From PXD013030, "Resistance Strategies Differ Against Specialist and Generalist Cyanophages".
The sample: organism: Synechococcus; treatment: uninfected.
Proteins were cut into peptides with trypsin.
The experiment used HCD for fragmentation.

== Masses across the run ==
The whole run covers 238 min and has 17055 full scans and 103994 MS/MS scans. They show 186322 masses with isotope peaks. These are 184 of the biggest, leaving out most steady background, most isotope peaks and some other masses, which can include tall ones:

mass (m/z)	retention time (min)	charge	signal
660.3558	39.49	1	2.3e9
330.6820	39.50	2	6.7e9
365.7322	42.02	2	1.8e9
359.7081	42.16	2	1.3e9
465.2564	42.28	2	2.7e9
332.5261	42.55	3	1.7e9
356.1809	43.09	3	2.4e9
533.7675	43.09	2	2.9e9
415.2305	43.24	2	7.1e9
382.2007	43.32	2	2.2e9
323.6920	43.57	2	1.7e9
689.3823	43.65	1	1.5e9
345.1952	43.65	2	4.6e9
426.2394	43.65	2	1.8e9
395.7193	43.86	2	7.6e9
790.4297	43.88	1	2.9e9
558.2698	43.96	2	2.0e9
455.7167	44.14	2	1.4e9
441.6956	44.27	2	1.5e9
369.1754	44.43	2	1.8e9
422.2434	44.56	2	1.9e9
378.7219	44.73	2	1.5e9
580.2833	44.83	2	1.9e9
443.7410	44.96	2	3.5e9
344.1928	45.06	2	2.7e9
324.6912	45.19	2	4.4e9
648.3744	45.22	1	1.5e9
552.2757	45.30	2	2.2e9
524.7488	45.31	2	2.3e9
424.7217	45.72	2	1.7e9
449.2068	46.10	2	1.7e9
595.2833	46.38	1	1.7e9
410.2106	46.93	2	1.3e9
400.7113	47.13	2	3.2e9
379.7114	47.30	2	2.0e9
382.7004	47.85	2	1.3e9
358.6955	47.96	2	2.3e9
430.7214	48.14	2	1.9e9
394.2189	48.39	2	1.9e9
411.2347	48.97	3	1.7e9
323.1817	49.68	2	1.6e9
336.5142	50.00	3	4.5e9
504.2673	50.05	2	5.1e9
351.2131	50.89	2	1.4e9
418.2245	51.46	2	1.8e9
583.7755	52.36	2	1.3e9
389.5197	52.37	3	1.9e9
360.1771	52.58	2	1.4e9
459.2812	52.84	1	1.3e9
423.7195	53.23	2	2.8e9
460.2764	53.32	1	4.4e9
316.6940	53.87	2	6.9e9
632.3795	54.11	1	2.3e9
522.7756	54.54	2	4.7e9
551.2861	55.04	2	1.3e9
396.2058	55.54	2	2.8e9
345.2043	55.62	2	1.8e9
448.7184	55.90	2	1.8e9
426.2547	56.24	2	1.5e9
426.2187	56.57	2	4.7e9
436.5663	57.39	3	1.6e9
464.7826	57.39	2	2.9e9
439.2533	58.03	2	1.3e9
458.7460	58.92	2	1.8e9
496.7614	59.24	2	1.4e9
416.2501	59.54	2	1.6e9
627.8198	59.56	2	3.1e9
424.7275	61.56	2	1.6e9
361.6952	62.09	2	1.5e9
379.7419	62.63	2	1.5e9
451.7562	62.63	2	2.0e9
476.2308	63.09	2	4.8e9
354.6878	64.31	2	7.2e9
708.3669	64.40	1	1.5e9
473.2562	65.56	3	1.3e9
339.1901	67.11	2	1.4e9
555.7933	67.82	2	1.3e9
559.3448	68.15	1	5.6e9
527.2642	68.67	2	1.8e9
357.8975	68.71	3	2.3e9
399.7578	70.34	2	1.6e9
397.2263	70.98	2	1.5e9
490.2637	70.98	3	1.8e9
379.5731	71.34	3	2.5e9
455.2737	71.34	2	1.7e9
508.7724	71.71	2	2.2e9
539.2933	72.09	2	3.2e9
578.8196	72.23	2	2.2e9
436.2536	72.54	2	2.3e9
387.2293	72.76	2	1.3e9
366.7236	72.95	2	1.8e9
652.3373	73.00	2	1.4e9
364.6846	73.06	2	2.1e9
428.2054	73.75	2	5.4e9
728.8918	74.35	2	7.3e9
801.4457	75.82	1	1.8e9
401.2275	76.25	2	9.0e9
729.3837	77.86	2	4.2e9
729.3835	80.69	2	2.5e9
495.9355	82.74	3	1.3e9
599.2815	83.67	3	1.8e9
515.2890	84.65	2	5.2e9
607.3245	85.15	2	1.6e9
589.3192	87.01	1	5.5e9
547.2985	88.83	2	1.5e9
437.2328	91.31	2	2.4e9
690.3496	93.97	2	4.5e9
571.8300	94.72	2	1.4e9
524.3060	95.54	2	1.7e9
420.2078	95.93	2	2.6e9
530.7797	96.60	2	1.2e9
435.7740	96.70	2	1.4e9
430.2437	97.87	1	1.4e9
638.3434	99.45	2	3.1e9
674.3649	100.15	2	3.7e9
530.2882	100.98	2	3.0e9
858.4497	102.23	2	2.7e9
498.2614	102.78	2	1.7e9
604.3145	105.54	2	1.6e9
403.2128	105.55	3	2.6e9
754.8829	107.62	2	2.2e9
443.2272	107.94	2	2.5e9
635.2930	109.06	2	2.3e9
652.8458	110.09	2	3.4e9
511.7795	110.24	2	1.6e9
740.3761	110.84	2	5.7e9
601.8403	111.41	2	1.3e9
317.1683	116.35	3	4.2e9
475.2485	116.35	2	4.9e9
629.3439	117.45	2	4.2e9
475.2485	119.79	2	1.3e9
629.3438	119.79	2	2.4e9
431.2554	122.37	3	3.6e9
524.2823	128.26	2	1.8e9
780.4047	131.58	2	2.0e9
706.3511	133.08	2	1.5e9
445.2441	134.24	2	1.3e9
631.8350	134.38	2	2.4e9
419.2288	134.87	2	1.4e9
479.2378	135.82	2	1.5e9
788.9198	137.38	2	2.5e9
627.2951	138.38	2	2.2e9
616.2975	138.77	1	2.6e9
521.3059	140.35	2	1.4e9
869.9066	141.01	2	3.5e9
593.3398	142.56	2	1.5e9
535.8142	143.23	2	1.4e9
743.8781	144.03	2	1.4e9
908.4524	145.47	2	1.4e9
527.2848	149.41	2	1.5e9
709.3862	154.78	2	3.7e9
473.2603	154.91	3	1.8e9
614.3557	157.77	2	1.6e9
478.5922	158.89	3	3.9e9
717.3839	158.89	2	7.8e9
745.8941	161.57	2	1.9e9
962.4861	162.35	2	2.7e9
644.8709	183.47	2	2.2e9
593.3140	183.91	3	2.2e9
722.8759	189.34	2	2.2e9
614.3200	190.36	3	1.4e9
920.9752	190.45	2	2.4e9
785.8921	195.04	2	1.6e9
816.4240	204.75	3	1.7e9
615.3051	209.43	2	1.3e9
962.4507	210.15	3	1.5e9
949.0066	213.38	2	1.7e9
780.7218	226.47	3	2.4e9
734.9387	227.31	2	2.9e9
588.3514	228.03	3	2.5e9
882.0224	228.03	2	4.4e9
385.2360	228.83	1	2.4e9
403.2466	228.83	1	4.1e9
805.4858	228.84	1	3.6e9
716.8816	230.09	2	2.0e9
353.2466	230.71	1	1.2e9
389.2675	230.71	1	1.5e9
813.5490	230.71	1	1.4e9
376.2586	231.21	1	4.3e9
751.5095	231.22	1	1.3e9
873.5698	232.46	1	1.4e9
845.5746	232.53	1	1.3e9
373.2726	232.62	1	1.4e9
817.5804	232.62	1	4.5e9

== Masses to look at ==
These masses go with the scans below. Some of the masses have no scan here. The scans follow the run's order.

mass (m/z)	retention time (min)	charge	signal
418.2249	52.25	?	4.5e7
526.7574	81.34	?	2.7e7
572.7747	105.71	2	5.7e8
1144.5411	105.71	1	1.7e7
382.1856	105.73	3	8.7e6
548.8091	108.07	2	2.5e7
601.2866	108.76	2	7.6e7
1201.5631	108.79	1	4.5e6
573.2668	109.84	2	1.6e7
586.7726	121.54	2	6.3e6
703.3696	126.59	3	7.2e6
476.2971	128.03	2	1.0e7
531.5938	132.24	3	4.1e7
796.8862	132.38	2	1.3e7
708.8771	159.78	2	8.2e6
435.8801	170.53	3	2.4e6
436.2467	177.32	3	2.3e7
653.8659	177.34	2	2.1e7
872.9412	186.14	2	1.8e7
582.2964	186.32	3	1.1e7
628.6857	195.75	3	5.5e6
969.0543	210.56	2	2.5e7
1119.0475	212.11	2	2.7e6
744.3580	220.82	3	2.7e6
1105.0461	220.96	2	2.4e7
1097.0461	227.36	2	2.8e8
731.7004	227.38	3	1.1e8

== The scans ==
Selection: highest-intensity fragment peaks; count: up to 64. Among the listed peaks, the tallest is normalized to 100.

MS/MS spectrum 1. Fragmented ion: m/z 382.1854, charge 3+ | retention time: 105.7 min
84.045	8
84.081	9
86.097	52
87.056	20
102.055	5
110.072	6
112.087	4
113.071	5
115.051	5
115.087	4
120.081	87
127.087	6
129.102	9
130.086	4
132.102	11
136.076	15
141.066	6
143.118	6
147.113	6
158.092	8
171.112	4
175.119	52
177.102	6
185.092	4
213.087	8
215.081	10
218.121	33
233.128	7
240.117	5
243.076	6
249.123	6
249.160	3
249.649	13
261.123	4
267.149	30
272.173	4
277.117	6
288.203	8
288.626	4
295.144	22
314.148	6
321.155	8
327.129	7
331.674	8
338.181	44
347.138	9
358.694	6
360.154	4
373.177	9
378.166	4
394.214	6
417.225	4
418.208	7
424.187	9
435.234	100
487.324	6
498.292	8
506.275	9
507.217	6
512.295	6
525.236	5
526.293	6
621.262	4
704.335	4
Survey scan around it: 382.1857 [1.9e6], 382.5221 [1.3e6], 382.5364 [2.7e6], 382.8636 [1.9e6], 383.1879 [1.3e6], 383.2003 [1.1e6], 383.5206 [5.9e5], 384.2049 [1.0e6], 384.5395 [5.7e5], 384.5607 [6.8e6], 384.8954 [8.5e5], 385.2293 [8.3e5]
Assigned peaks: 84.045 -> immonium E-H2O, 87.056 -> immonium N, 102.055 -> immonium E, 112.087 -> immonium R-NH3, 120.081 -> immonium F, 136.076 -> immonium Y, 158.092 -> y1-NH3, 175.119 -> y1, 218.121 -> y3^2, 233.128 -> int PY-CO, 249.123 -> int FE-CO, 261.123 -> int PY, 267.149 -> a2, 277.117 -> int FE, 295.144 -> b2, 321.155 -> y2-NH3, 338.181 -> y2, 360.154 -> int FET-H2O, 378.166 -> int FET, 417.225 -> y3-H2O, 418.208 -> y3-NH3, 424.187 -> b3, 435.234 -> y3, 506.275 -> y4, 525.236 -> b4, 621.262 -> b5-H2O, 704.335 -> y6-NH3
Best candidate: FFETNAPYR
Match probability: 0.99
Other possibilities: n/a

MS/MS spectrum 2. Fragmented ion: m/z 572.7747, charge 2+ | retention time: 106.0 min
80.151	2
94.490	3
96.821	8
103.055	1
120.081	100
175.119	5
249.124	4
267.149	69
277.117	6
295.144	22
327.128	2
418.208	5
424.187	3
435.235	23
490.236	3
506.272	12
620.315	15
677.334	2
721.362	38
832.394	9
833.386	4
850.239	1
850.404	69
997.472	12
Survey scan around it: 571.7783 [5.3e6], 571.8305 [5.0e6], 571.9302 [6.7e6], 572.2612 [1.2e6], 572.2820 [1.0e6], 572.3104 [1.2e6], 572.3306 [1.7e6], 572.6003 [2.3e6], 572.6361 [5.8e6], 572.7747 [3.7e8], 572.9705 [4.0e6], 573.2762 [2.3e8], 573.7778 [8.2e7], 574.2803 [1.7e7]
Same neutral mass as scan 1, at another charge and at about the same time. Shared peaks include that scan's b2, b3, y1, y3 and y4.
Assigned peaks: 120.081 -> immonium F, 175.119 -> y1, 249.124 -> int FE-CO, 267.149 -> a2, 277.117 -> int FE, 295.144 -> b2, 418.208 -> y3-NH3, 424.187 -> b3, 435.235 -> y3, 490.236 -> y8-H2O^2, 506.272 -> y4, 620.315 -> y5, 721.362 -> y6, 832.394 -> y7-H2O, 850.404 -> y7, 997.472 -> y8
Best candidate: FFETNAPYR
Match probability: 0.99
Other possibilities: n/a

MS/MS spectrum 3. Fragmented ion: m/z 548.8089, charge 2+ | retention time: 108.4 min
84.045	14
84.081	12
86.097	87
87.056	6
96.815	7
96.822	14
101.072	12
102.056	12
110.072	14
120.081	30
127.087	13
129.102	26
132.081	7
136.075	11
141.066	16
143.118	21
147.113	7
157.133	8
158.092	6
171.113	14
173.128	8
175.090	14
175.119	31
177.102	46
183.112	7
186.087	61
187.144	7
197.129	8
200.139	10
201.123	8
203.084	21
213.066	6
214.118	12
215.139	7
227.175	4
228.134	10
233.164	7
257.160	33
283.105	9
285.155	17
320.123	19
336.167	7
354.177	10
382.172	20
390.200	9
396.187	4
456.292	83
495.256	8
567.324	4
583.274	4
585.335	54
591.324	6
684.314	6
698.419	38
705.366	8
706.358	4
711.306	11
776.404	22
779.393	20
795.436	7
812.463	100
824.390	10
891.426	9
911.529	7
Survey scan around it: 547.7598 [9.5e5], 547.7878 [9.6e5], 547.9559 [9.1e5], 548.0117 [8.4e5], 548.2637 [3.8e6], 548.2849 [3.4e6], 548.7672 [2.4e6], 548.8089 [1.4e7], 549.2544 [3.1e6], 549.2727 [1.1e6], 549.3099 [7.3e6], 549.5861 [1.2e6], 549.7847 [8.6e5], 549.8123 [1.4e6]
Assigned peaks: 84.045 -> immonium E-H2O, 86.097 -> immonium L/I, 87.056 -> a2, 102.056 -> immonium E, 143.118 -> int AV-CO, 158.092 -> a3, 171.113 -> int AV, 175.119 -> y1, 186.087 -> b3, 200.139 -> int NL-CO, 214.118 -> int VN, 228.134 -> int NL, 257.160 -> a4, 285.155 -> b4, 382.172 -> b5-NH3, 456.292 -> y4, 495.256 -> b6-NH3, 567.324 -> y5-H2O, 585.335 -> y5, 698.419 -> y6, 795.436 -> y7-NH3, 812.463 -> y7, 911.529 -> y8
Best candidate: GGAVNLEPALR
Match probability: 0.99
Other possibilities: n/a

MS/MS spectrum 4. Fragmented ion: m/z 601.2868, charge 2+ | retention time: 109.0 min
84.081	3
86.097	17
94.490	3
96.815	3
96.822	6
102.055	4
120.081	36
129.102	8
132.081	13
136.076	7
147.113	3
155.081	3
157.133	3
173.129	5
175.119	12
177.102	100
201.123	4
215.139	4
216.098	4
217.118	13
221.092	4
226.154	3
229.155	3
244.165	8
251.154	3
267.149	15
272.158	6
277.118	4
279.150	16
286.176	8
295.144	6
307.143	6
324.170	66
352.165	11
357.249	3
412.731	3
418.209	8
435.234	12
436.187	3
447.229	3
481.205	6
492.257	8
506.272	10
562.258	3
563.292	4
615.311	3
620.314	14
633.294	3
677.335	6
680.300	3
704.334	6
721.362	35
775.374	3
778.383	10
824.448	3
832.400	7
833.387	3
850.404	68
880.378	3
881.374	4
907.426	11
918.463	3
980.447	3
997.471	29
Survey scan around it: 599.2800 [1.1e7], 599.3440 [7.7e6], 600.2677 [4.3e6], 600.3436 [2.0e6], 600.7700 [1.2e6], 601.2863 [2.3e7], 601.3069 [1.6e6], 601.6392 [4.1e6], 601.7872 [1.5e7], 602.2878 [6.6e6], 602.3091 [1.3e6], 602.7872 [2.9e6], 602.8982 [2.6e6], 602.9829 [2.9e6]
Compared with scan 2, the neutral mass is about 57.02 Da heavier. Recurring here: that scan's y1, y3, y4, y5, y6, y7 and y8. Moved by the same mass: scan 2's b2 to 352.165, b3 to 481.205.
Assigned peaks: 102.055 -> immonium E, 120.081 -> immonium F, 136.076 -> immonium Y, 175.119 -> y1, 177.102 -> a1, 216.098 -> int TN, 277.118 -> int FE, 324.170 -> a2, 352.165 -> b2, 418.209 -> y3-NH3, 435.234 -> y3, 481.205 -> b3, 506.272 -> y4, 620.314 -> y5, 704.334 -> y6-NH3, 721.362 -> y6, 832.400 -> y7-H2O, 850.404 -> y7, 980.447 -> y8-NH3, 997.471 -> y8
Best candidate: [Carbamidomethyl]-FFETNAPYR
Match probability: 0.85
Other possibilities: anything else (0.15)

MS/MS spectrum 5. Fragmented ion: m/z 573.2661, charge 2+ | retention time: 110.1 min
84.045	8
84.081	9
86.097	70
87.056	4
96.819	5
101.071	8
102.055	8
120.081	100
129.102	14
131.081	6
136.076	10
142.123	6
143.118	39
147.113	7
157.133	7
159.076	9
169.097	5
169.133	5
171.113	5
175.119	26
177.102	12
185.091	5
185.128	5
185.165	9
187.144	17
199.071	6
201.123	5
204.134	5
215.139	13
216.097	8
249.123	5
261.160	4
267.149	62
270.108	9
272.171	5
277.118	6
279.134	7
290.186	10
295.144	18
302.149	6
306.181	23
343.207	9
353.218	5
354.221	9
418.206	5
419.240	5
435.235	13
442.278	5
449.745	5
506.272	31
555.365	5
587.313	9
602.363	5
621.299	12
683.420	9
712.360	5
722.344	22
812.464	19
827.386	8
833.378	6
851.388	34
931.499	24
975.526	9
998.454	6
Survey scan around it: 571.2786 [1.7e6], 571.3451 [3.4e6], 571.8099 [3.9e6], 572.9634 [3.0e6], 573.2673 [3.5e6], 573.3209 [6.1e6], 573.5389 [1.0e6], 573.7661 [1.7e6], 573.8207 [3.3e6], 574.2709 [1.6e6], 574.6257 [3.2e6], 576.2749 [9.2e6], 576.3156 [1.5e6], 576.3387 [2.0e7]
Compared with scan 2, the neutral mass is about 0.98 Da heavier. Recurring here: that scan's b2, y1, y3 and y4. Moved by the same mass: scan 2's y5 to 621.299, y6 to 722.344, y7 to 851.388, y8 to 998.454.
Assigned peaks: 84.045 -> immonium E-H2O, 102.055 -> immonium E, 120.081 -> immonium F, 136.076 -> immonium Y, 169.097 -> int AP, 175.119 -> y1, 249.123 -> int FE-CO, 267.149 -> a2, 277.118 -> int FE, 295.144 -> b2, 418.206 -> y3-NH3, 435.235 -> y3, 506.272 -> y4, 621.299 -> y5, 722.344 -> y6, 833.378 -> y7-H2O, 851.388 -> y7, 998.454 -> y8
Best candidate: FFETN[Deamidated]APYR
Match probability: 0.99
Other possibilities: n/a

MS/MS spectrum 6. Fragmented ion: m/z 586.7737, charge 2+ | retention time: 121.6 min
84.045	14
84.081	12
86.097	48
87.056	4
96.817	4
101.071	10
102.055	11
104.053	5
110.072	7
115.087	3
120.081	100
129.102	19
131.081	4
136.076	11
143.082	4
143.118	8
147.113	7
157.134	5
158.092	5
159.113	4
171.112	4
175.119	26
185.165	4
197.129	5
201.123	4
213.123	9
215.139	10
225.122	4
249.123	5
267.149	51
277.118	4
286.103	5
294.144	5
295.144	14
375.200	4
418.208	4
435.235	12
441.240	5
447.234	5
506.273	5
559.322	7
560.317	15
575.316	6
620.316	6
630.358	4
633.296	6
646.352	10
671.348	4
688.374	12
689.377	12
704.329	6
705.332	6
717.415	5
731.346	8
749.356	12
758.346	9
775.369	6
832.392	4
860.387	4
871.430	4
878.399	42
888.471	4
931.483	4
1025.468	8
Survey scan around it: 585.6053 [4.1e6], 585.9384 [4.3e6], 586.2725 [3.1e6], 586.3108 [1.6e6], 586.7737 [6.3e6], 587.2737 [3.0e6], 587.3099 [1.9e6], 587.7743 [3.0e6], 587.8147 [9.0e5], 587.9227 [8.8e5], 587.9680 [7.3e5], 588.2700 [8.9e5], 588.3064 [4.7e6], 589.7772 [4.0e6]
Compared with scan 2, the neutral mass is about 28.00 Da heavier. The peaks in common include that scan's b2, y1, y3, y4 and y5. Shifted by that mass: that scan's y6 to 749.356, y7 to 878.399, y8 to 1025.468.
Assigned peaks: 84.045 -> immonium E-H2O, 87.056 -> immonium N, 102.055 -> immonium E, 120.081 -> immonium F, 136.076 -> immonium Y, 158.092 -> y1-NH3, 175.119 -> y1, 249.123 -> int FE-CO, 267.149 -> a2, 277.118 -> int FE, 295.144 -> b2, 418.208 -> y3-NH3, 435.235 -> y3, 506.273 -> y4, 620.316 -> y5, 731.346 -> y6-H2O, 749.356 -> y6, 860.387 -> y7-H2O, 878.399 -> y7, 1025.468 -> y8
Best candidate: FFET[Formyl]NAPYR
Match probability: 0.90
Other possibilities: n/a

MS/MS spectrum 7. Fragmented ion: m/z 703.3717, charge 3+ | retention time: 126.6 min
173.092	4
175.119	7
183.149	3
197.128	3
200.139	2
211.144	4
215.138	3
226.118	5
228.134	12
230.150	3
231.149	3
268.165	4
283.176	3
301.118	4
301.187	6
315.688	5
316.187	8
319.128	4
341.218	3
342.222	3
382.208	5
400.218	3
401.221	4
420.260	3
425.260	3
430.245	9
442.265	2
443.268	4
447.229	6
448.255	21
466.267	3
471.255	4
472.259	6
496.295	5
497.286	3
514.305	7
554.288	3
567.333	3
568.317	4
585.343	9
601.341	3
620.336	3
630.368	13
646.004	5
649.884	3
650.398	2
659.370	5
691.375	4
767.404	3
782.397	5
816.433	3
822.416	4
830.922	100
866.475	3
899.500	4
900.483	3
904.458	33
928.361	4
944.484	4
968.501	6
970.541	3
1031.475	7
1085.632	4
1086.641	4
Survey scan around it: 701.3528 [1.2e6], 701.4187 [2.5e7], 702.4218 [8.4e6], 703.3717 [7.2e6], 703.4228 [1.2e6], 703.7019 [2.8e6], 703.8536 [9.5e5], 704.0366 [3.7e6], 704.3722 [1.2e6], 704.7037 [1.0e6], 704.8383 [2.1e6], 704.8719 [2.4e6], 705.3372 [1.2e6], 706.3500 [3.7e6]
Assigned peaks: 173.092 -> b2, 175.119 -> y1, 230.150 -> int TK, 283.176 -> b3-H2O, 301.187 -> b3, 315.688 -> y5^2, 420.260 -> a4, 430.245 -> b4-H2O, 448.255 -> b4, 630.368 -> y5, 646.004 -> y17^3, 782.397 -> y14^2, 822.416 -> y15-NH3^2, 830.922 -> y15^2, 904.458 -> y16^2, 944.484 -> y8, 968.501 -> y17^2
Best candidate: ATKFPSFSQGLAQDPTTRR
Match probability: 0.90
Other possibilities: n/a

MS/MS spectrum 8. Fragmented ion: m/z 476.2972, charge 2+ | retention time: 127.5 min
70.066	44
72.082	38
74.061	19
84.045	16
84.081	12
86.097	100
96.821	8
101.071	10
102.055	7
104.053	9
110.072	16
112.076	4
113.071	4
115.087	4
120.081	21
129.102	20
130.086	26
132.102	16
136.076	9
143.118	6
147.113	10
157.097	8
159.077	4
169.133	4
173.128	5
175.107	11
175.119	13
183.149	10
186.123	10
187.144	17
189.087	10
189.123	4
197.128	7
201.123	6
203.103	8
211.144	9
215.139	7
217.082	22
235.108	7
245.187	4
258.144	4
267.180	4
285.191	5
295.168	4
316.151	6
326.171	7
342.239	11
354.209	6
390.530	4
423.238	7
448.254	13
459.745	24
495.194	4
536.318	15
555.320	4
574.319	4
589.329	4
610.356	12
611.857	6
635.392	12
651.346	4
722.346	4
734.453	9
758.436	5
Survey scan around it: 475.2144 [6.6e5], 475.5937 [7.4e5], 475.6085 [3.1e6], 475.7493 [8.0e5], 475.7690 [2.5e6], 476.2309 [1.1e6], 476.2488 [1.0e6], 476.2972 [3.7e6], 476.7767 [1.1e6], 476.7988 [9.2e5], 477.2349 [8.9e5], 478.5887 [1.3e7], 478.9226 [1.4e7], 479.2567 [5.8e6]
Assigned peaks: 70.066 -> immonium P, 72.082 -> immonium V, 84.045 -> immonium E-H2O, 84.081 -> immonium K-NH3, 86.097 -> immonium L/I, 102.055 -> immonium E, 132.102 -> y1, 186.123 -> b2, 245.187 -> y2, 267.180 -> b3-H2O, 285.191 -> b3, 326.171 -> int PVE, 342.239 -> y3, 354.209 -> b7^2, 610.356 -> b6
Best candidate: GKVPVEPLL
Match probability: 0.45
Other possibilities: anything else (0.55)

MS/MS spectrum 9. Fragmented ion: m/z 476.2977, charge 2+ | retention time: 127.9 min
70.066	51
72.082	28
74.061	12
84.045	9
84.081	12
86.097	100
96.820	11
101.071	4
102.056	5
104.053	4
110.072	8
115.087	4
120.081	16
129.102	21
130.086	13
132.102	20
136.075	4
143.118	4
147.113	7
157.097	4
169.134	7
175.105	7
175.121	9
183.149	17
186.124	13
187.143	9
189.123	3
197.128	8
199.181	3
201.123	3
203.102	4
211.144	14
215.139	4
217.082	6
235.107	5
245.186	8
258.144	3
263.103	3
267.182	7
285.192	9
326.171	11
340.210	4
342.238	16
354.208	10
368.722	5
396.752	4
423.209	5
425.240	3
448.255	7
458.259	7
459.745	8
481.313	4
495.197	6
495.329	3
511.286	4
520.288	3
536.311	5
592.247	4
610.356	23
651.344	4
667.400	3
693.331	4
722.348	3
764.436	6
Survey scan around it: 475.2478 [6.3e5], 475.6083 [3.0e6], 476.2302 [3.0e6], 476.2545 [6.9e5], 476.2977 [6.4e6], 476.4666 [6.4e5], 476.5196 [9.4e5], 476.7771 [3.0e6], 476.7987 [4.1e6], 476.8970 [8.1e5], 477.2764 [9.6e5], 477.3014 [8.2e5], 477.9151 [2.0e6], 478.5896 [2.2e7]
Assigned peaks: 70.066 -> immonium P, 72.082 -> immonium V, 84.045 -> immonium E-H2O, 84.081 -> immonium K-NH3, 86.097 -> immonium L/I, 102.056 -> immonium E, 132.102 -> y1, 169.134 -> int VP-CO, 183.149 -> int PL-CO, 186.124 -> b2, 197.128 -> int VP, 211.144 -> int PL, 245.186 -> y2, 267.182 -> b3-H2O, 285.192 -> b3, 326.171 -> int PVE, 342.238 -> y3, 354.208 -> b7^2, 425.240 -> int VPVE, 481.313 -> b5, 536.311 -> int PVEPL, 610.356 -> b6, 667.400 -> y6
Best candidate: GKVPVEPLL
Match probability: 0.99
Other possibilities: n/a

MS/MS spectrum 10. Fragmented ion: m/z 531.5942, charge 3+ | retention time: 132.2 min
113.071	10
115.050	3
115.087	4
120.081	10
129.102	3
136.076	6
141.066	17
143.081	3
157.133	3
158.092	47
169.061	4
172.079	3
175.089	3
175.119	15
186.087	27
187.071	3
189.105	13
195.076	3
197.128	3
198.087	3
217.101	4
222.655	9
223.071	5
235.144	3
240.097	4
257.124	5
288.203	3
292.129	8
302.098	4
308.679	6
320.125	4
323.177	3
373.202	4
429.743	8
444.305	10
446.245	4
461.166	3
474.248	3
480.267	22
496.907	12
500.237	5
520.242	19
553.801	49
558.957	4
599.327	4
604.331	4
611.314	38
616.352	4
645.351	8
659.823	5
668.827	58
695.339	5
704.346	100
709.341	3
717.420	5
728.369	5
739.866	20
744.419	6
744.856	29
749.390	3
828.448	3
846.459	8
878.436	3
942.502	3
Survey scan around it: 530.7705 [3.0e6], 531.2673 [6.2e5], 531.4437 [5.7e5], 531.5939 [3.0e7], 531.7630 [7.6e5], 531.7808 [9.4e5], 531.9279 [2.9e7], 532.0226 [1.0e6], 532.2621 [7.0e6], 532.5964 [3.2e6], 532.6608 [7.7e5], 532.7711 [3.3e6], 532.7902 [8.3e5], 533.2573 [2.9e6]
Assigned peaks: 115.087 -> int AA-CO, 120.081 -> immonium F, 143.081 -> int AA, 158.092 -> a2, 169.061 -> b2-NH3, 175.119 -> y1, 186.087 -> b2, 187.071 -> int AD, 222.655 -> y3^2, 240.097 -> b3-NH3, 257.124 -> b3, 302.098 -> int ADD, 308.679 -> y5^2, 373.202 -> y6^2, 429.743 -> y7^2, 444.305 -> y3, 480.267 -> y8^2, 553.801 -> y9^2, 599.327 -> y5-NH3, 611.314 -> y10^2, 616.352 -> y5, 659.823 -> y11-H2O^2, 668.827 -> y11^2, 695.339 -> y12-H2O^2, 704.346 -> y12^2, 728.369 -> y6-NH3, 739.866 -> y13^2, 942.502 -> y8-NH3
Best candidate: NAADDFTLEGDLRR
Match probability: 0.99
Other possibilities: n/a

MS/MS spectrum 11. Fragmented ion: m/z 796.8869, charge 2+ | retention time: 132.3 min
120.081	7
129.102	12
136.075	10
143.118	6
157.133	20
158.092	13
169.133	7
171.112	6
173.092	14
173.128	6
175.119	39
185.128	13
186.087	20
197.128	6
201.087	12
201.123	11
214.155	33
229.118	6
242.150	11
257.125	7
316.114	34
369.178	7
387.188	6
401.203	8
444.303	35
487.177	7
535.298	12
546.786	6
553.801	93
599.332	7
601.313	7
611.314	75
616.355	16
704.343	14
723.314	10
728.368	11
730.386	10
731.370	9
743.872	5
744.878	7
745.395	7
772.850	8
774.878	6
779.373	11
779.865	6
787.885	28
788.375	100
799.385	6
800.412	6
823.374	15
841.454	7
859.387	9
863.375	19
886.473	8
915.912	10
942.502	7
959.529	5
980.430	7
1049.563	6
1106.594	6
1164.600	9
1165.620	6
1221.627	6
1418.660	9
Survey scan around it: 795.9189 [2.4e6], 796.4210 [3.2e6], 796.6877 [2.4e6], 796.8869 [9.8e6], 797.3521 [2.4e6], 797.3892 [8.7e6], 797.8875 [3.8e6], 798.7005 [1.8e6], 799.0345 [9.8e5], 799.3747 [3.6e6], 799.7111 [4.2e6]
Same neutral mass as scan 10, in a different charge state and at about the same time. Recurring here: scan 10's b2, b3, y1, y3, y5, y9^2, y10^2 and y12^2.
Assigned peaks: 120.081 -> immonium F, 158.092 -> a2, 175.119 -> y1, 186.087 -> b2, 201.123 -> int DL-CO, 229.118 -> int DL, 257.125 -> b3, 401.203 -> int TLEG, 444.303 -> y3, 487.177 -> b5, 553.801 -> y9^2, 599.332 -> y5-NH3, 611.314 -> y10^2, 616.355 -> y5, 704.343 -> y12^2, 728.368 -> y6-NH3, 745.395 -> y6, 787.885 -> prec-H2O^2, 788.375 -> prec-NH3^2, 841.454 -> y7-NH3, 942.502 -> y8-NH3, 959.529 -> y8, 1106.594 -> y9, 1221.627 -> y10, 1418.660 -> b13
Best candidate: NAADDFTLEGDLRR
Match probability: 0.99
Other possibilities: n/a

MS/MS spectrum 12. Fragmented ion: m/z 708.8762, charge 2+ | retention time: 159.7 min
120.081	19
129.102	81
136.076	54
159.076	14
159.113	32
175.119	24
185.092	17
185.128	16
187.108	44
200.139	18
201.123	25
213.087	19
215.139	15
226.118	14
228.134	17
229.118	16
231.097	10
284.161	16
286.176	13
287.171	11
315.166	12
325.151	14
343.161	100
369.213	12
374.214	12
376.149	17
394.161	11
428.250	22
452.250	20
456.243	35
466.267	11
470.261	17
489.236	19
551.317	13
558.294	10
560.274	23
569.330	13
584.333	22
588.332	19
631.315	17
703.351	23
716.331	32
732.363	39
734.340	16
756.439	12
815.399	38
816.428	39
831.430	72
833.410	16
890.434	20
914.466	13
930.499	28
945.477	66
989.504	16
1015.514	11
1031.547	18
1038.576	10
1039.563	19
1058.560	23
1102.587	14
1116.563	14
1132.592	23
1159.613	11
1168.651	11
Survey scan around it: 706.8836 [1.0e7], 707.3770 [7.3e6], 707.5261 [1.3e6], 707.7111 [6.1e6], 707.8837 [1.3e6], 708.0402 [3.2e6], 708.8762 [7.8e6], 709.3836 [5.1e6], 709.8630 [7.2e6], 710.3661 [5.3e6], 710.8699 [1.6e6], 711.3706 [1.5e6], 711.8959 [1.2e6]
Assigned peaks: 159.076 -> b2, 175.119 -> y1, 287.171 -> a4, 315.166 -> b4, 428.250 -> b5, 890.434 -> y7, 989.504 -> y8, 1102.587 -> y9
Best candidate: ASGVLVEEVTWAR
Match probability: 0.90
Other possibilities: n/a
Probable second peptide in the scan: TGTTIEIDGAVWR, charge 2, m/z 709.87; its peaks: 703.351 -> y6, 945.477 -> y8, 1058.560 -> y9, 1159.613 -> y10

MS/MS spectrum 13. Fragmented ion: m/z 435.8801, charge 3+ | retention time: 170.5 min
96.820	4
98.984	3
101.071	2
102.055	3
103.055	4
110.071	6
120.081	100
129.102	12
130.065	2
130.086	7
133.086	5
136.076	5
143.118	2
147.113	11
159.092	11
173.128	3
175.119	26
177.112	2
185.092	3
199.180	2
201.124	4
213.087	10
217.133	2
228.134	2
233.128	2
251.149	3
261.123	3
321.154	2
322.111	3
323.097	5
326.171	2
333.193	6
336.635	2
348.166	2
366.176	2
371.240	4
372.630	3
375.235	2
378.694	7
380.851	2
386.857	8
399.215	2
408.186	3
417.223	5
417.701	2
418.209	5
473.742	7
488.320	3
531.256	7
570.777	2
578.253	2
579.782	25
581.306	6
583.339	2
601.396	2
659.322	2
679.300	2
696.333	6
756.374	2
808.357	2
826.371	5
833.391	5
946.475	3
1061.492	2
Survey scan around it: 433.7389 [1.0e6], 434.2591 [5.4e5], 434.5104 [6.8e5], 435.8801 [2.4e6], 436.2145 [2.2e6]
Assigned peaks: 110.071 -> immonium H, 120.081 -> immonium F, 129.102 -> y1-H2O, 130.086 -> y1-NH3, 147.113 -> y1, 159.092 -> immonium W, 185.092 -> int PD-CO, 213.087 -> int PD, 217.133 -> a2, 251.149 -> int LH, 326.171 -> int PDL, 333.193 -> y2, 366.176 -> int DLH, 386.857 -> y9^3, 473.742 -> y7^2, 531.256 -> y8^2, 570.777 -> y9-H2O^2, 578.253 -> int PDLHD, 579.782 -> y9^2, 581.306 -> y4, 679.300 -> y5-NH3, 696.333 -> y5, 808.357 -> b7-H2O, 826.371 -> b7, 833.391 -> y6, 946.475 -> y7, 1061.492 -> y8
Best candidate: FPDLHDTFWK
Match probability: 0.99
Other possibilities: n/a

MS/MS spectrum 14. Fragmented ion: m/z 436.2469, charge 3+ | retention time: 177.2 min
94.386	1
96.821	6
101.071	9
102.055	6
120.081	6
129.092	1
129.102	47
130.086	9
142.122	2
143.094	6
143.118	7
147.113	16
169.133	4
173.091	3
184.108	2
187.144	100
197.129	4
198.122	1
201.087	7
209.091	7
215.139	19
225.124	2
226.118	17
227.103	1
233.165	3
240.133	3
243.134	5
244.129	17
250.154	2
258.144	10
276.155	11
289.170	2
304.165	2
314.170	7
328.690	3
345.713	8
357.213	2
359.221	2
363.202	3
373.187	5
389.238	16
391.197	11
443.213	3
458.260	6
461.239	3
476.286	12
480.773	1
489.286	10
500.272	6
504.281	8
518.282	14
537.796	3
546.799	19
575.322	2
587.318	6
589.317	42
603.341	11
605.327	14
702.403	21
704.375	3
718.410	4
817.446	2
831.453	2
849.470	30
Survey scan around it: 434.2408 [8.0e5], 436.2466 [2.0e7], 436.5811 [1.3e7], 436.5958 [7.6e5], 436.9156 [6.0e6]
Assigned peaks: 102.055 -> immonium E, 120.081 -> immonium F, 129.102 -> y1-H2O, 130.086 -> y1-NH3, 147.113 -> y1, 173.091 -> int AE-CO, 187.144 -> a2, 197.129 -> b2-H2O, 201.087 -> int AE, 215.139 -> b2, 225.124 -> int EL-H2O, 243.134 -> int EL, 244.129 -> int DK, 258.144 -> y2-H2O, 276.155 -> y2, 314.170 -> int IAE, 357.213 -> int LDK, 389.238 -> y3, 391.197 -> int DKF, 443.213 -> int AELE, 458.260 -> b4, 461.239 -> int FIAE, 480.773 -> y8-NH3^2, 489.286 -> y8^2, 500.272 -> y4-H2O, 504.281 -> int LDKF, 518.282 -> y4, 537.796 -> y9-H2O^2, 546.799 -> y9^2, 587.318 -> b5-H2O, 589.317 -> y5, 603.341 -> y10^2, 605.327 -> b5, 702.403 -> y6, 718.410 -> b6, 831.453 -> y7-H2O, 849.470 -> y7
Best candidate: TLDKFIAELEK
Match probability: 0.99
Other possibilities: n/a

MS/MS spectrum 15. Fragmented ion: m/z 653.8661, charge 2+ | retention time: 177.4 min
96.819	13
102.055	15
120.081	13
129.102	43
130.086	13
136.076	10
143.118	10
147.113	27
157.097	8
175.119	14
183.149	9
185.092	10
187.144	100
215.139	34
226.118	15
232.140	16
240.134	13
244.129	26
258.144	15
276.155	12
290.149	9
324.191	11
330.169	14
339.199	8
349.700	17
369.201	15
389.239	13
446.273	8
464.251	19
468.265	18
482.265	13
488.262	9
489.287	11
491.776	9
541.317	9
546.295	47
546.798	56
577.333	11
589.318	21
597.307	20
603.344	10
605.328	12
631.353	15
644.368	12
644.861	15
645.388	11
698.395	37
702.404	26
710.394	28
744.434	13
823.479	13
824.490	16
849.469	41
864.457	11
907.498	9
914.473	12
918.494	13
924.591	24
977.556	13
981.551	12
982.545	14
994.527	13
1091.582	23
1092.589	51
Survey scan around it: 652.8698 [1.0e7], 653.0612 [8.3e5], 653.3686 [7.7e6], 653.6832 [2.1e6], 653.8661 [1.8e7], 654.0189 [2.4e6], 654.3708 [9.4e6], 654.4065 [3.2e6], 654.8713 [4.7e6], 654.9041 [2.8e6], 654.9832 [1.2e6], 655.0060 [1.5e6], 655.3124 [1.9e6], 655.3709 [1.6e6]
The same neutral mass as scan 14, at another charge and at about the same time. Recurring here: that scan's y2, y3, y5, y6, y7, y8^2, y9^2 and y10^2.
Assigned peaks: 102.055 -> immonium E, 120.081 -> immonium F, 129.102 -> y1-H2O, 130.086 -> y1-NH3, 147.113 -> y1, 187.144 -> a2, 215.139 -> b2, 244.129 -> int DK, 258.144 -> y2-H2O, 276.155 -> y2, 330.169 -> b3, 389.239 -> y3, 489.287 -> y8^2, 546.798 -> y9^2, 577.333 -> a5, 589.318 -> y5, 603.344 -> y10^2, 605.328 -> b5, 644.861 -> prec-H2O^2, 702.404 -> y6, 849.469 -> y7, 918.494 -> b8, 977.556 -> y8, 1092.589 -> y9
Best candidate: TLDKFIAELEK
Match probability: 0.99
Other possibilities: n/a

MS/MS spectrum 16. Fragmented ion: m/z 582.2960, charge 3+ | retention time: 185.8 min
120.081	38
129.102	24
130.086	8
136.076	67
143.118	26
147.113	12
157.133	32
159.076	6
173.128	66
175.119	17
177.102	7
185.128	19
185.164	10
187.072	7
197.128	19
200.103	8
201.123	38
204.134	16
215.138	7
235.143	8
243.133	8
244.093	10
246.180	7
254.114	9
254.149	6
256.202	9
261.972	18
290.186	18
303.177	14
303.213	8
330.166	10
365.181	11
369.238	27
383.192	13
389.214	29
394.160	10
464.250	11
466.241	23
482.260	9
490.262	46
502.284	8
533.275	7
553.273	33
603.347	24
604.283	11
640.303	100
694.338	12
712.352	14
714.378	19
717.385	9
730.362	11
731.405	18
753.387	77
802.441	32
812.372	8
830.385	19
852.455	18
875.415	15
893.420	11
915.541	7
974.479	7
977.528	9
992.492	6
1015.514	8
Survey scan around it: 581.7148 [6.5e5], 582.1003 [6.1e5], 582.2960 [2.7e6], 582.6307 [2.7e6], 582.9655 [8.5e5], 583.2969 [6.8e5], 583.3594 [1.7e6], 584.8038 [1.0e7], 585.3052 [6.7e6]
Assigned peaks: 136.076 -> immonium Y, 159.076 -> a2, 175.119 -> y1, 187.072 -> b2, 303.177 -> y3, 330.166 -> int VTE, 383.192 -> b4-H2O, 394.160 -> int TEY, 466.241 -> y4, 482.260 -> b5-H2O, 553.273 -> y5, 640.303 -> y6, 712.352 -> b7-H2O, 730.362 -> b7, 753.387 -> y7, 852.455 -> y8, 875.415 -> b8-H2O, 893.420 -> b8, 974.479 -> b9-H2O, 992.492 -> b9, 1015.514 -> y9
Best candidate: EGLTVTEYVISSYGAR
Match probability: 0.99
Other possibilities: n/a

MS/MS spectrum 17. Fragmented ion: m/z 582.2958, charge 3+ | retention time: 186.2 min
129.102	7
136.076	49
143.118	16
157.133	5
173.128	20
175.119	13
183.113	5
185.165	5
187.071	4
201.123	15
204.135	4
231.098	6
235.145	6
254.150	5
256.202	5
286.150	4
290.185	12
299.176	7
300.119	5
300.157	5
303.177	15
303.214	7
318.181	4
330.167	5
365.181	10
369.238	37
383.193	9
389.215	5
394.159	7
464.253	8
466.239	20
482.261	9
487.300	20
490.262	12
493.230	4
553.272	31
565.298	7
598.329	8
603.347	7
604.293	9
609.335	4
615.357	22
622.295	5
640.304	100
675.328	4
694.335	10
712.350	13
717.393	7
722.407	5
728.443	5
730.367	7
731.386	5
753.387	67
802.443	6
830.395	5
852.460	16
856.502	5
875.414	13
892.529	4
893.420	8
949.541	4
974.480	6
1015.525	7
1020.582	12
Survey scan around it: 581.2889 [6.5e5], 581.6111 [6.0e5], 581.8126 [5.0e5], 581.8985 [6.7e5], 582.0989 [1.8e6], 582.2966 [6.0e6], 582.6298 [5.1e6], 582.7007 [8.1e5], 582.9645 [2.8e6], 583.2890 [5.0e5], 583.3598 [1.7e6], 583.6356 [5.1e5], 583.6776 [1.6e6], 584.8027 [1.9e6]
The same precursor as scan 16 and at about the same time. Shared peaks include that scan's y1, y3, y4, y5, y6, y7, y8 and y9.
Assigned peaks: 136.076 -> immonium Y, 173.128 -> int TV-CO, 175.119 -> y1, 183.113 -> int TV-H2O, 187.071 -> b2, 201.123 -> int TV, 231.098 -> int TE, 286.150 -> y3-NH3, 300.157 -> b3, 303.177 -> y3, 330.167 -> int VTE, 383.193 -> b4-H2O, 394.159 -> int TEY, 466.239 -> y4, 482.261 -> b5-H2O, 493.230 -> int VTEY, 553.272 -> y5, 622.295 -> y6-H2O, 640.304 -> y6, 712.350 -> b7-H2O, 730.367 -> b7, 753.387 -> y7, 852.460 -> y8, 875.414 -> b8-H2O, 893.420 -> b8, 974.480 -> b9-H2O, 1015.525 -> y9
Best candidate: EGLTVTEYVISSYGAR
Match probability: 0.99
Other possibilities: n/a

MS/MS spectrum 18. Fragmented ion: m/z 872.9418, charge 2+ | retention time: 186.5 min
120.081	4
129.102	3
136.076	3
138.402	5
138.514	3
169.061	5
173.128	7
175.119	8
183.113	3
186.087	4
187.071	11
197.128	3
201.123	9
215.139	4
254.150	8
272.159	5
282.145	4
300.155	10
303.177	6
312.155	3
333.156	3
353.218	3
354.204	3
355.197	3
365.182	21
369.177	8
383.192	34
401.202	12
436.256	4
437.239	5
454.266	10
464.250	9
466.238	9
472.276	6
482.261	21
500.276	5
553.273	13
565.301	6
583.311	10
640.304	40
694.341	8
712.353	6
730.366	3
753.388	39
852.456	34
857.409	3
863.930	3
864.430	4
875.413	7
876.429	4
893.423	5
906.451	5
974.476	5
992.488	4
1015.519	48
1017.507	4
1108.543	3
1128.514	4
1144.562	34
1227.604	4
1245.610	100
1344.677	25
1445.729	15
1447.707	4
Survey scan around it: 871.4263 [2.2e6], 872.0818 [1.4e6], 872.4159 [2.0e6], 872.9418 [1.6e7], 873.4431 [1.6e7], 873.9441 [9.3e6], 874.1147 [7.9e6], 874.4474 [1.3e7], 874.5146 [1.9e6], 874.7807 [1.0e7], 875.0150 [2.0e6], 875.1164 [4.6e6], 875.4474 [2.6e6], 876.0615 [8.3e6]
Same neutral mass as scan 16, at another charge. Shared peaks include scan 16's y1, y3, y4, y5, y6, y7, y8 and y9.
Assigned peaks: 136.076 -> immonium Y, 169.061 -> b2-H2O, 173.128 -> int TV-CO, 175.119 -> y1, 183.113 -> int TV-H2O, 187.071 -> b2, 197.128 -> int LT-H2O, 201.123 -> int TV, 215.139 -> int LT, 272.159 -> a3, 282.145 -> b3-H2O, 300.155 -> b3, 303.177 -> y3, 383.192 -> b4-H2O, 401.202 -> b4, 466.238 -> y4, 472.276 -> a5, 482.261 -> b5-H2O, 500.276 -> b5, 553.273 -> y5, 583.311 -> b6-H2O, 640.304 -> y6, 712.353 -> b7-H2O, 730.366 -> b7, 753.388 -> y7, 852.456 -> y8, 863.930 -> prec-H2O^2, 864.430 -> prec-NH3^2, 875.413 -> b8-H2O, 893.423 -> b8, 974.476 -> b9-H2O, 992.488 -> b9, 1015.519 -> y9, 1144.562 -> y10, 1227.604 -> y11-H2O, 1245.610 -> y11, 1344.677 -> y12, 1445.729 -> y13
Best candidate: EGLTVTEYVISSYGAR
Match probability: 0.99
Other possibilities: n/a

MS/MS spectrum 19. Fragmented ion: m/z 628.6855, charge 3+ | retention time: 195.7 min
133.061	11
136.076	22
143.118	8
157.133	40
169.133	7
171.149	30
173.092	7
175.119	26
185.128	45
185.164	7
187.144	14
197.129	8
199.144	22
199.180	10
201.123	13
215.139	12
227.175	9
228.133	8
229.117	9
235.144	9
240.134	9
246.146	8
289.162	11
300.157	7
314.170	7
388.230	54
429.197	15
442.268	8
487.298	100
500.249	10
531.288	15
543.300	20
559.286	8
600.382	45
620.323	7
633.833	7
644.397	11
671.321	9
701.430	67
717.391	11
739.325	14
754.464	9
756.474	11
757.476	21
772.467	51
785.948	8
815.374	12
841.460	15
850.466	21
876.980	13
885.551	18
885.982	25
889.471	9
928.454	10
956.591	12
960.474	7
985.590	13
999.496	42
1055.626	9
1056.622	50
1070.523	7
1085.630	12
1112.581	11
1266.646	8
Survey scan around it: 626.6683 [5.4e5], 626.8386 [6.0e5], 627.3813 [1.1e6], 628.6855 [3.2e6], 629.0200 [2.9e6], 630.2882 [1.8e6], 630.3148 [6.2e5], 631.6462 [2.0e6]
Assigned peaks: 157.133 -> a2, 171.149 -> int VV-CO, 173.092 -> int AT, 175.119 -> y1, 185.128 -> b2, 187.144 -> int TL-CO, 197.129 -> int TL-H2O, 199.144 -> int VV, 201.123 -> int DI-CO, 215.139 -> int TL, 229.117 -> int DI, 289.162 -> y2, 314.170 -> b3, 388.230 -> y3, 429.197 -> b4, 442.268 -> int KEAL, 487.298 -> y4, 500.249 -> b9^2, 600.382 -> y5, 633.833 -> b12-H2O^2, 671.321 -> b6, 701.430 -> y6, 772.467 -> y7, 785.948 -> y14^2, 841.460 -> y15-H2O^2, 850.466 -> y15^2, 876.980 -> y16-H2O^2, 885.551 -> y8, 885.982 -> y16^2, 928.454 -> b8, 956.591 -> y9, 999.496 -> b9, 1085.630 -> y10, 1112.581 -> b10, 1266.646 -> b12-H2O
Best candidate: IAEDIEKEALATLVVNR
Match probability: 0.99
Other possibilities: n/a

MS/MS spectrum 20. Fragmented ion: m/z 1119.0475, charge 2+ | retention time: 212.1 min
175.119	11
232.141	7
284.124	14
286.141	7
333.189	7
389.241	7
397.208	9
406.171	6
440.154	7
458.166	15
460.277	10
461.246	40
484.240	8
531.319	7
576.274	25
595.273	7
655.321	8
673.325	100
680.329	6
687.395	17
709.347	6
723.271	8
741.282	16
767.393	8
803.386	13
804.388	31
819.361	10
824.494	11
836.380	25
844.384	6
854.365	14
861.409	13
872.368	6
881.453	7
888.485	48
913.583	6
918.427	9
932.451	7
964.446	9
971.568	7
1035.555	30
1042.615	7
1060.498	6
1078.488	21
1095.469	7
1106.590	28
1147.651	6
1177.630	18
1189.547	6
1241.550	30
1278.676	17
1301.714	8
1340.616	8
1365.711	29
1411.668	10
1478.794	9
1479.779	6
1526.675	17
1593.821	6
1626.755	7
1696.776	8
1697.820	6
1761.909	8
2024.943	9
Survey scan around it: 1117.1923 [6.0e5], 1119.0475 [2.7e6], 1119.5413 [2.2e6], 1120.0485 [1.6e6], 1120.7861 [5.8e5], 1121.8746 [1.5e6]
Assigned peaks: 284.124 -> int PAD, 389.241 -> y3, 397.208 -> int PADL, 458.166 -> b4-H2O, 460.277 -> y4, 484.240 -> int PADLS, 531.319 -> y5, 741.282 -> b7-H2O, 854.365 -> b8-H2O, 881.453 -> y17^2, 888.485 -> y8, 1035.555 -> y9, 1106.590 -> y10, 1177.630 -> y11, 1278.676 -> y12, 1301.714 -> y13-CH4SO, 1365.711 -> y13, 1478.794 -> y14, 1593.821 -> y15, 1761.909 -> y17
Best candidate: SWS[Formyl]SPADLSTAAFPM[Oxidation]LAALEK
Match probability: 0.30
Other possibilities: SWSS[Formyl]PADLSTAAFPM[Oxidation]LAALEK (0.30); S[Formyl]WSSPADLSTAAFPM[Oxidation]LAALEK (0.30); anything else (0.10)

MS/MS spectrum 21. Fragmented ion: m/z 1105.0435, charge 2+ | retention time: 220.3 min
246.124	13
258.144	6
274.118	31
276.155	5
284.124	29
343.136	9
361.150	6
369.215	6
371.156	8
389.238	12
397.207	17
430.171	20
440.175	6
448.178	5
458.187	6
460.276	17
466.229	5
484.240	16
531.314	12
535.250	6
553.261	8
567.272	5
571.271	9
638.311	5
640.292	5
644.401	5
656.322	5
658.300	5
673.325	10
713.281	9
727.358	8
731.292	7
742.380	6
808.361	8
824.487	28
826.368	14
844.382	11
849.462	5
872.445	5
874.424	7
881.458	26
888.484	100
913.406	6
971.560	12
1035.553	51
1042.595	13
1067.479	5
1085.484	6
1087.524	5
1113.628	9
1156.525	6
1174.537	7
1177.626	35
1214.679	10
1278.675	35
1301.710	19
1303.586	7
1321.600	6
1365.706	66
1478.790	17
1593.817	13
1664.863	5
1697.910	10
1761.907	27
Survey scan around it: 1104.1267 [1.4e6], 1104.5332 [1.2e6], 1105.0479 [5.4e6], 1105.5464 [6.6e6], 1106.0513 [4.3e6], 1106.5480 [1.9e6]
Assigned peaks: 246.124 -> a2, 258.144 -> y2-H2O, 274.118 -> b2, 276.155 -> y2, 284.124 -> int PAD, 343.136 -> b3-H2O, 361.150 -> b3, 371.156 -> int SPAD, 389.238 -> y3, 397.207 -> int PADL, 430.171 -> b4-H2O, 448.178 -> b4, 460.276 -> y4, 484.240 -> int PADLS, 531.314 -> y5, 644.401 -> y6, 713.281 -> b7-H2O, 731.292 -> b7, 824.487 -> y8-CH4SO, 826.368 -> b8-H2O, 844.382 -> b8, 849.462 -> y17-CH4SO^2, 872.445 -> y17-H2O^2, 881.458 -> y17^2, 888.484 -> y8, 913.406 -> b9-H2O, 971.560 -> y9-CH4SO, 1035.553 -> y9, 1042.595 -> y10-CH4SO, 1085.484 -> b11-H2O, 1113.628 -> y11-CH4SO, 1156.525 -> b12-H2O, 1174.537 -> b12, 1177.626 -> y11, 1214.679 -> y12-CH4SO, 1278.675 -> y12, 1301.710 -> y13-CH4SO, 1303.586 -> b13-H2O, 1321.600 -> b13, 1365.706 -> y13, 1478.790 -> y14, 1593.817 -> y15, 1664.863 -> y16, 1697.910 -> y17-CH4SO, 1761.907 -> y17
Best candidate: SWSSPADLSTAAFPM[Oxidation]LAALEK
Match probability: 0.99
Other possibilities: n/a

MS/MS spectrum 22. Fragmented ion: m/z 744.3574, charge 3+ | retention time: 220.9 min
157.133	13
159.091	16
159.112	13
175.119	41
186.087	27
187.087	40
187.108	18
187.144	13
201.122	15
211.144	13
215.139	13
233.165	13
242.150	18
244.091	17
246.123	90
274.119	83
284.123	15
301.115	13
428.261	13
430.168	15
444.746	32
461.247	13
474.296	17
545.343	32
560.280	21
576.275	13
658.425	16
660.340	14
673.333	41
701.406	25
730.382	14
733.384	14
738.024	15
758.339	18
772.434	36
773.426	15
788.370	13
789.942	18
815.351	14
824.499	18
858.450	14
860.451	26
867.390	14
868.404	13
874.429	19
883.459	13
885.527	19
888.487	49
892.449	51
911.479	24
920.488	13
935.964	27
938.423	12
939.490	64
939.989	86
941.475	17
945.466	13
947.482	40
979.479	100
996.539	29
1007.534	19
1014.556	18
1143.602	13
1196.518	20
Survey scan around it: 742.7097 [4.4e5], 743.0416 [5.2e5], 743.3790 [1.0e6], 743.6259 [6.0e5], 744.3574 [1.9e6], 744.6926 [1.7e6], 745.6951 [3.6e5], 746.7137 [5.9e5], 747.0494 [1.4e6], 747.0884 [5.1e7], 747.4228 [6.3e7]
Assigned peaks: 159.091 -> immonium W, 246.123 -> a2, 274.119 -> b2, 430.168 -> b4-H2O, 444.746 -> y8^2, 773.426 -> y7-H2O, 860.451 -> y17-CH4SO^2, 888.487 -> y8, 892.449 -> y17^2, 935.964 -> y18^2, 947.482 -> y19-CH4SO^2, 979.479 -> y19^2, 1196.518 -> b12
Best candidate: SWSSPADLSTAAFPM[Oxidation]LAALEK plus a sodium ion in place of a proton (+21.982 Da), site not determined
Match probability: 0.30
Other possibilities: anything else (0.70)

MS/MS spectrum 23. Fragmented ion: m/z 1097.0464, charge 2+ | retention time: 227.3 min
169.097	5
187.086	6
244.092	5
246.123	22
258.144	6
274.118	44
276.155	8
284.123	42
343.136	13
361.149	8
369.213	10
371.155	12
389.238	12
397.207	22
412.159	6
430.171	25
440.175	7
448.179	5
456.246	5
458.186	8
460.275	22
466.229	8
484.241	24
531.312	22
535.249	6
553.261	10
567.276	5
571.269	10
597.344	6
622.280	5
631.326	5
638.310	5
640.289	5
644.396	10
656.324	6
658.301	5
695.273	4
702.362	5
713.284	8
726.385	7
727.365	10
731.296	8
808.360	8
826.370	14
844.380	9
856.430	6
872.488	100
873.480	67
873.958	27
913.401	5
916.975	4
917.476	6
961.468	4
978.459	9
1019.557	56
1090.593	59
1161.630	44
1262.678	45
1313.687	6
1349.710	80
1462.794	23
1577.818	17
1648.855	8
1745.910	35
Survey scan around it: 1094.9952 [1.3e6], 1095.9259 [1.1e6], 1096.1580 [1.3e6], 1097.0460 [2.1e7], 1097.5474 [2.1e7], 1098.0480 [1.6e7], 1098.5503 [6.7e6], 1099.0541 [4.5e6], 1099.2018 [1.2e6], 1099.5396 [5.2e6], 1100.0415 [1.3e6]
Compared with scan 21, the neutral mass is about 15.99 Da lighter. Recurring here: scan 21's b4, b7, b8, y2, y3, y4, y5 and y6. Shifted by that mass: scan 21's y8 to 872.488, y9 to 1019.557, y11 to 1161.630, y12 to 1262.678, y13 to 1349.710.
Assigned peaks: 169.097 -> int PA, 246.123 -> a2, 258.144 -> y2-H2O, 274.118 -> b2, 276.155 -> y2, 284.123 -> int PAD, 343.136 -> b3-H2O, 361.149 -> b3, 371.155 -> int SPAD, 389.238 -> y3, 397.207 -> int PADL, 430.171 -> b4-H2O, 448.179 -> b4, 460.275 -> y4, 484.241 -> int PADLS, 531.312 -> y5, 597.344 -> int PMLAAL, 644.396 -> y6, 713.284 -> b7-H2O, 731.296 -> b7, 826.370 -> b8-H2O, 844.380 -> b8, 872.488 -> y8, 913.401 -> b9-H2O, 916.975 -> y18^2, 917.476 -> y18^2 M+1, 1019.557 -> y9, 1090.593 -> y10, 1161.630 -> y11, 1262.678 -> y12, 1349.710 -> y13, 1462.794 -> y14, 1577.818 -> y15, 1648.855 -> y16, 1745.910 -> y17
Best candidate: SWSSPADLSTAAFPMLAALEK
Match probability: 0.99
Other possibilities: n/a

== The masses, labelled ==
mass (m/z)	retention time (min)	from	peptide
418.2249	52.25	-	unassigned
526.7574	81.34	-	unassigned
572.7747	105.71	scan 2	FFETNAPYR
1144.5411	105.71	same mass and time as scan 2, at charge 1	FFETNAPYR
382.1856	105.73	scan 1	FFETNAPYR
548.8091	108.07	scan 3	GGAVNLEPALR
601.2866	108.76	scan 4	[Carbamidomethyl]-FFETNAPYR
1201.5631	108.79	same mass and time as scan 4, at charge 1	[Carbamidomethyl]-FFETNAPYR
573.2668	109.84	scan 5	FFETN[Deamidated]APYR
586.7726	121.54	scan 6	FFET[Formyl]NAPYR
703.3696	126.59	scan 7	ATKFPSFSQGLAQDPTTRR
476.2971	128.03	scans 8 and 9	GKVPVEPLL
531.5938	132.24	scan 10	NAADDFTLEGDLRR
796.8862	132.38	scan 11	NAADDFTLEGDLRR
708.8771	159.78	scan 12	ASGVLVEEVTWAR
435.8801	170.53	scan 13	FPDLHDTFWK
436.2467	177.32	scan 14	TLDKFIAELEK
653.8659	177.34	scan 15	TLDKFIAELEK
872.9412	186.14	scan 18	EGLTVTEYVISSYGAR
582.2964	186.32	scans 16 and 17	EGLTVTEYVISSYGAR
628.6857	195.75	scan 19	IAEDIEKEALATLVVNR
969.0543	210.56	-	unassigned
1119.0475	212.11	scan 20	SWS[Formyl]SPADLSTAAFPM[Oxidation]LAALEK (site uncertain)
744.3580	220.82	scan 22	SWSSPADLSTAAFPM[Oxidation]LAALEK + a sodium ion in place of a proton (+21.982 Da) (site open) (only a guess)
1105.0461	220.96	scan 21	SWSSPADLSTAAFPM[Oxidation]LAALEK
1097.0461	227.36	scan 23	SWSSPADLSTAAFPMLAALEK
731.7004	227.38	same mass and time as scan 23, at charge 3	SWSSPADLSTAAFPMLAALEK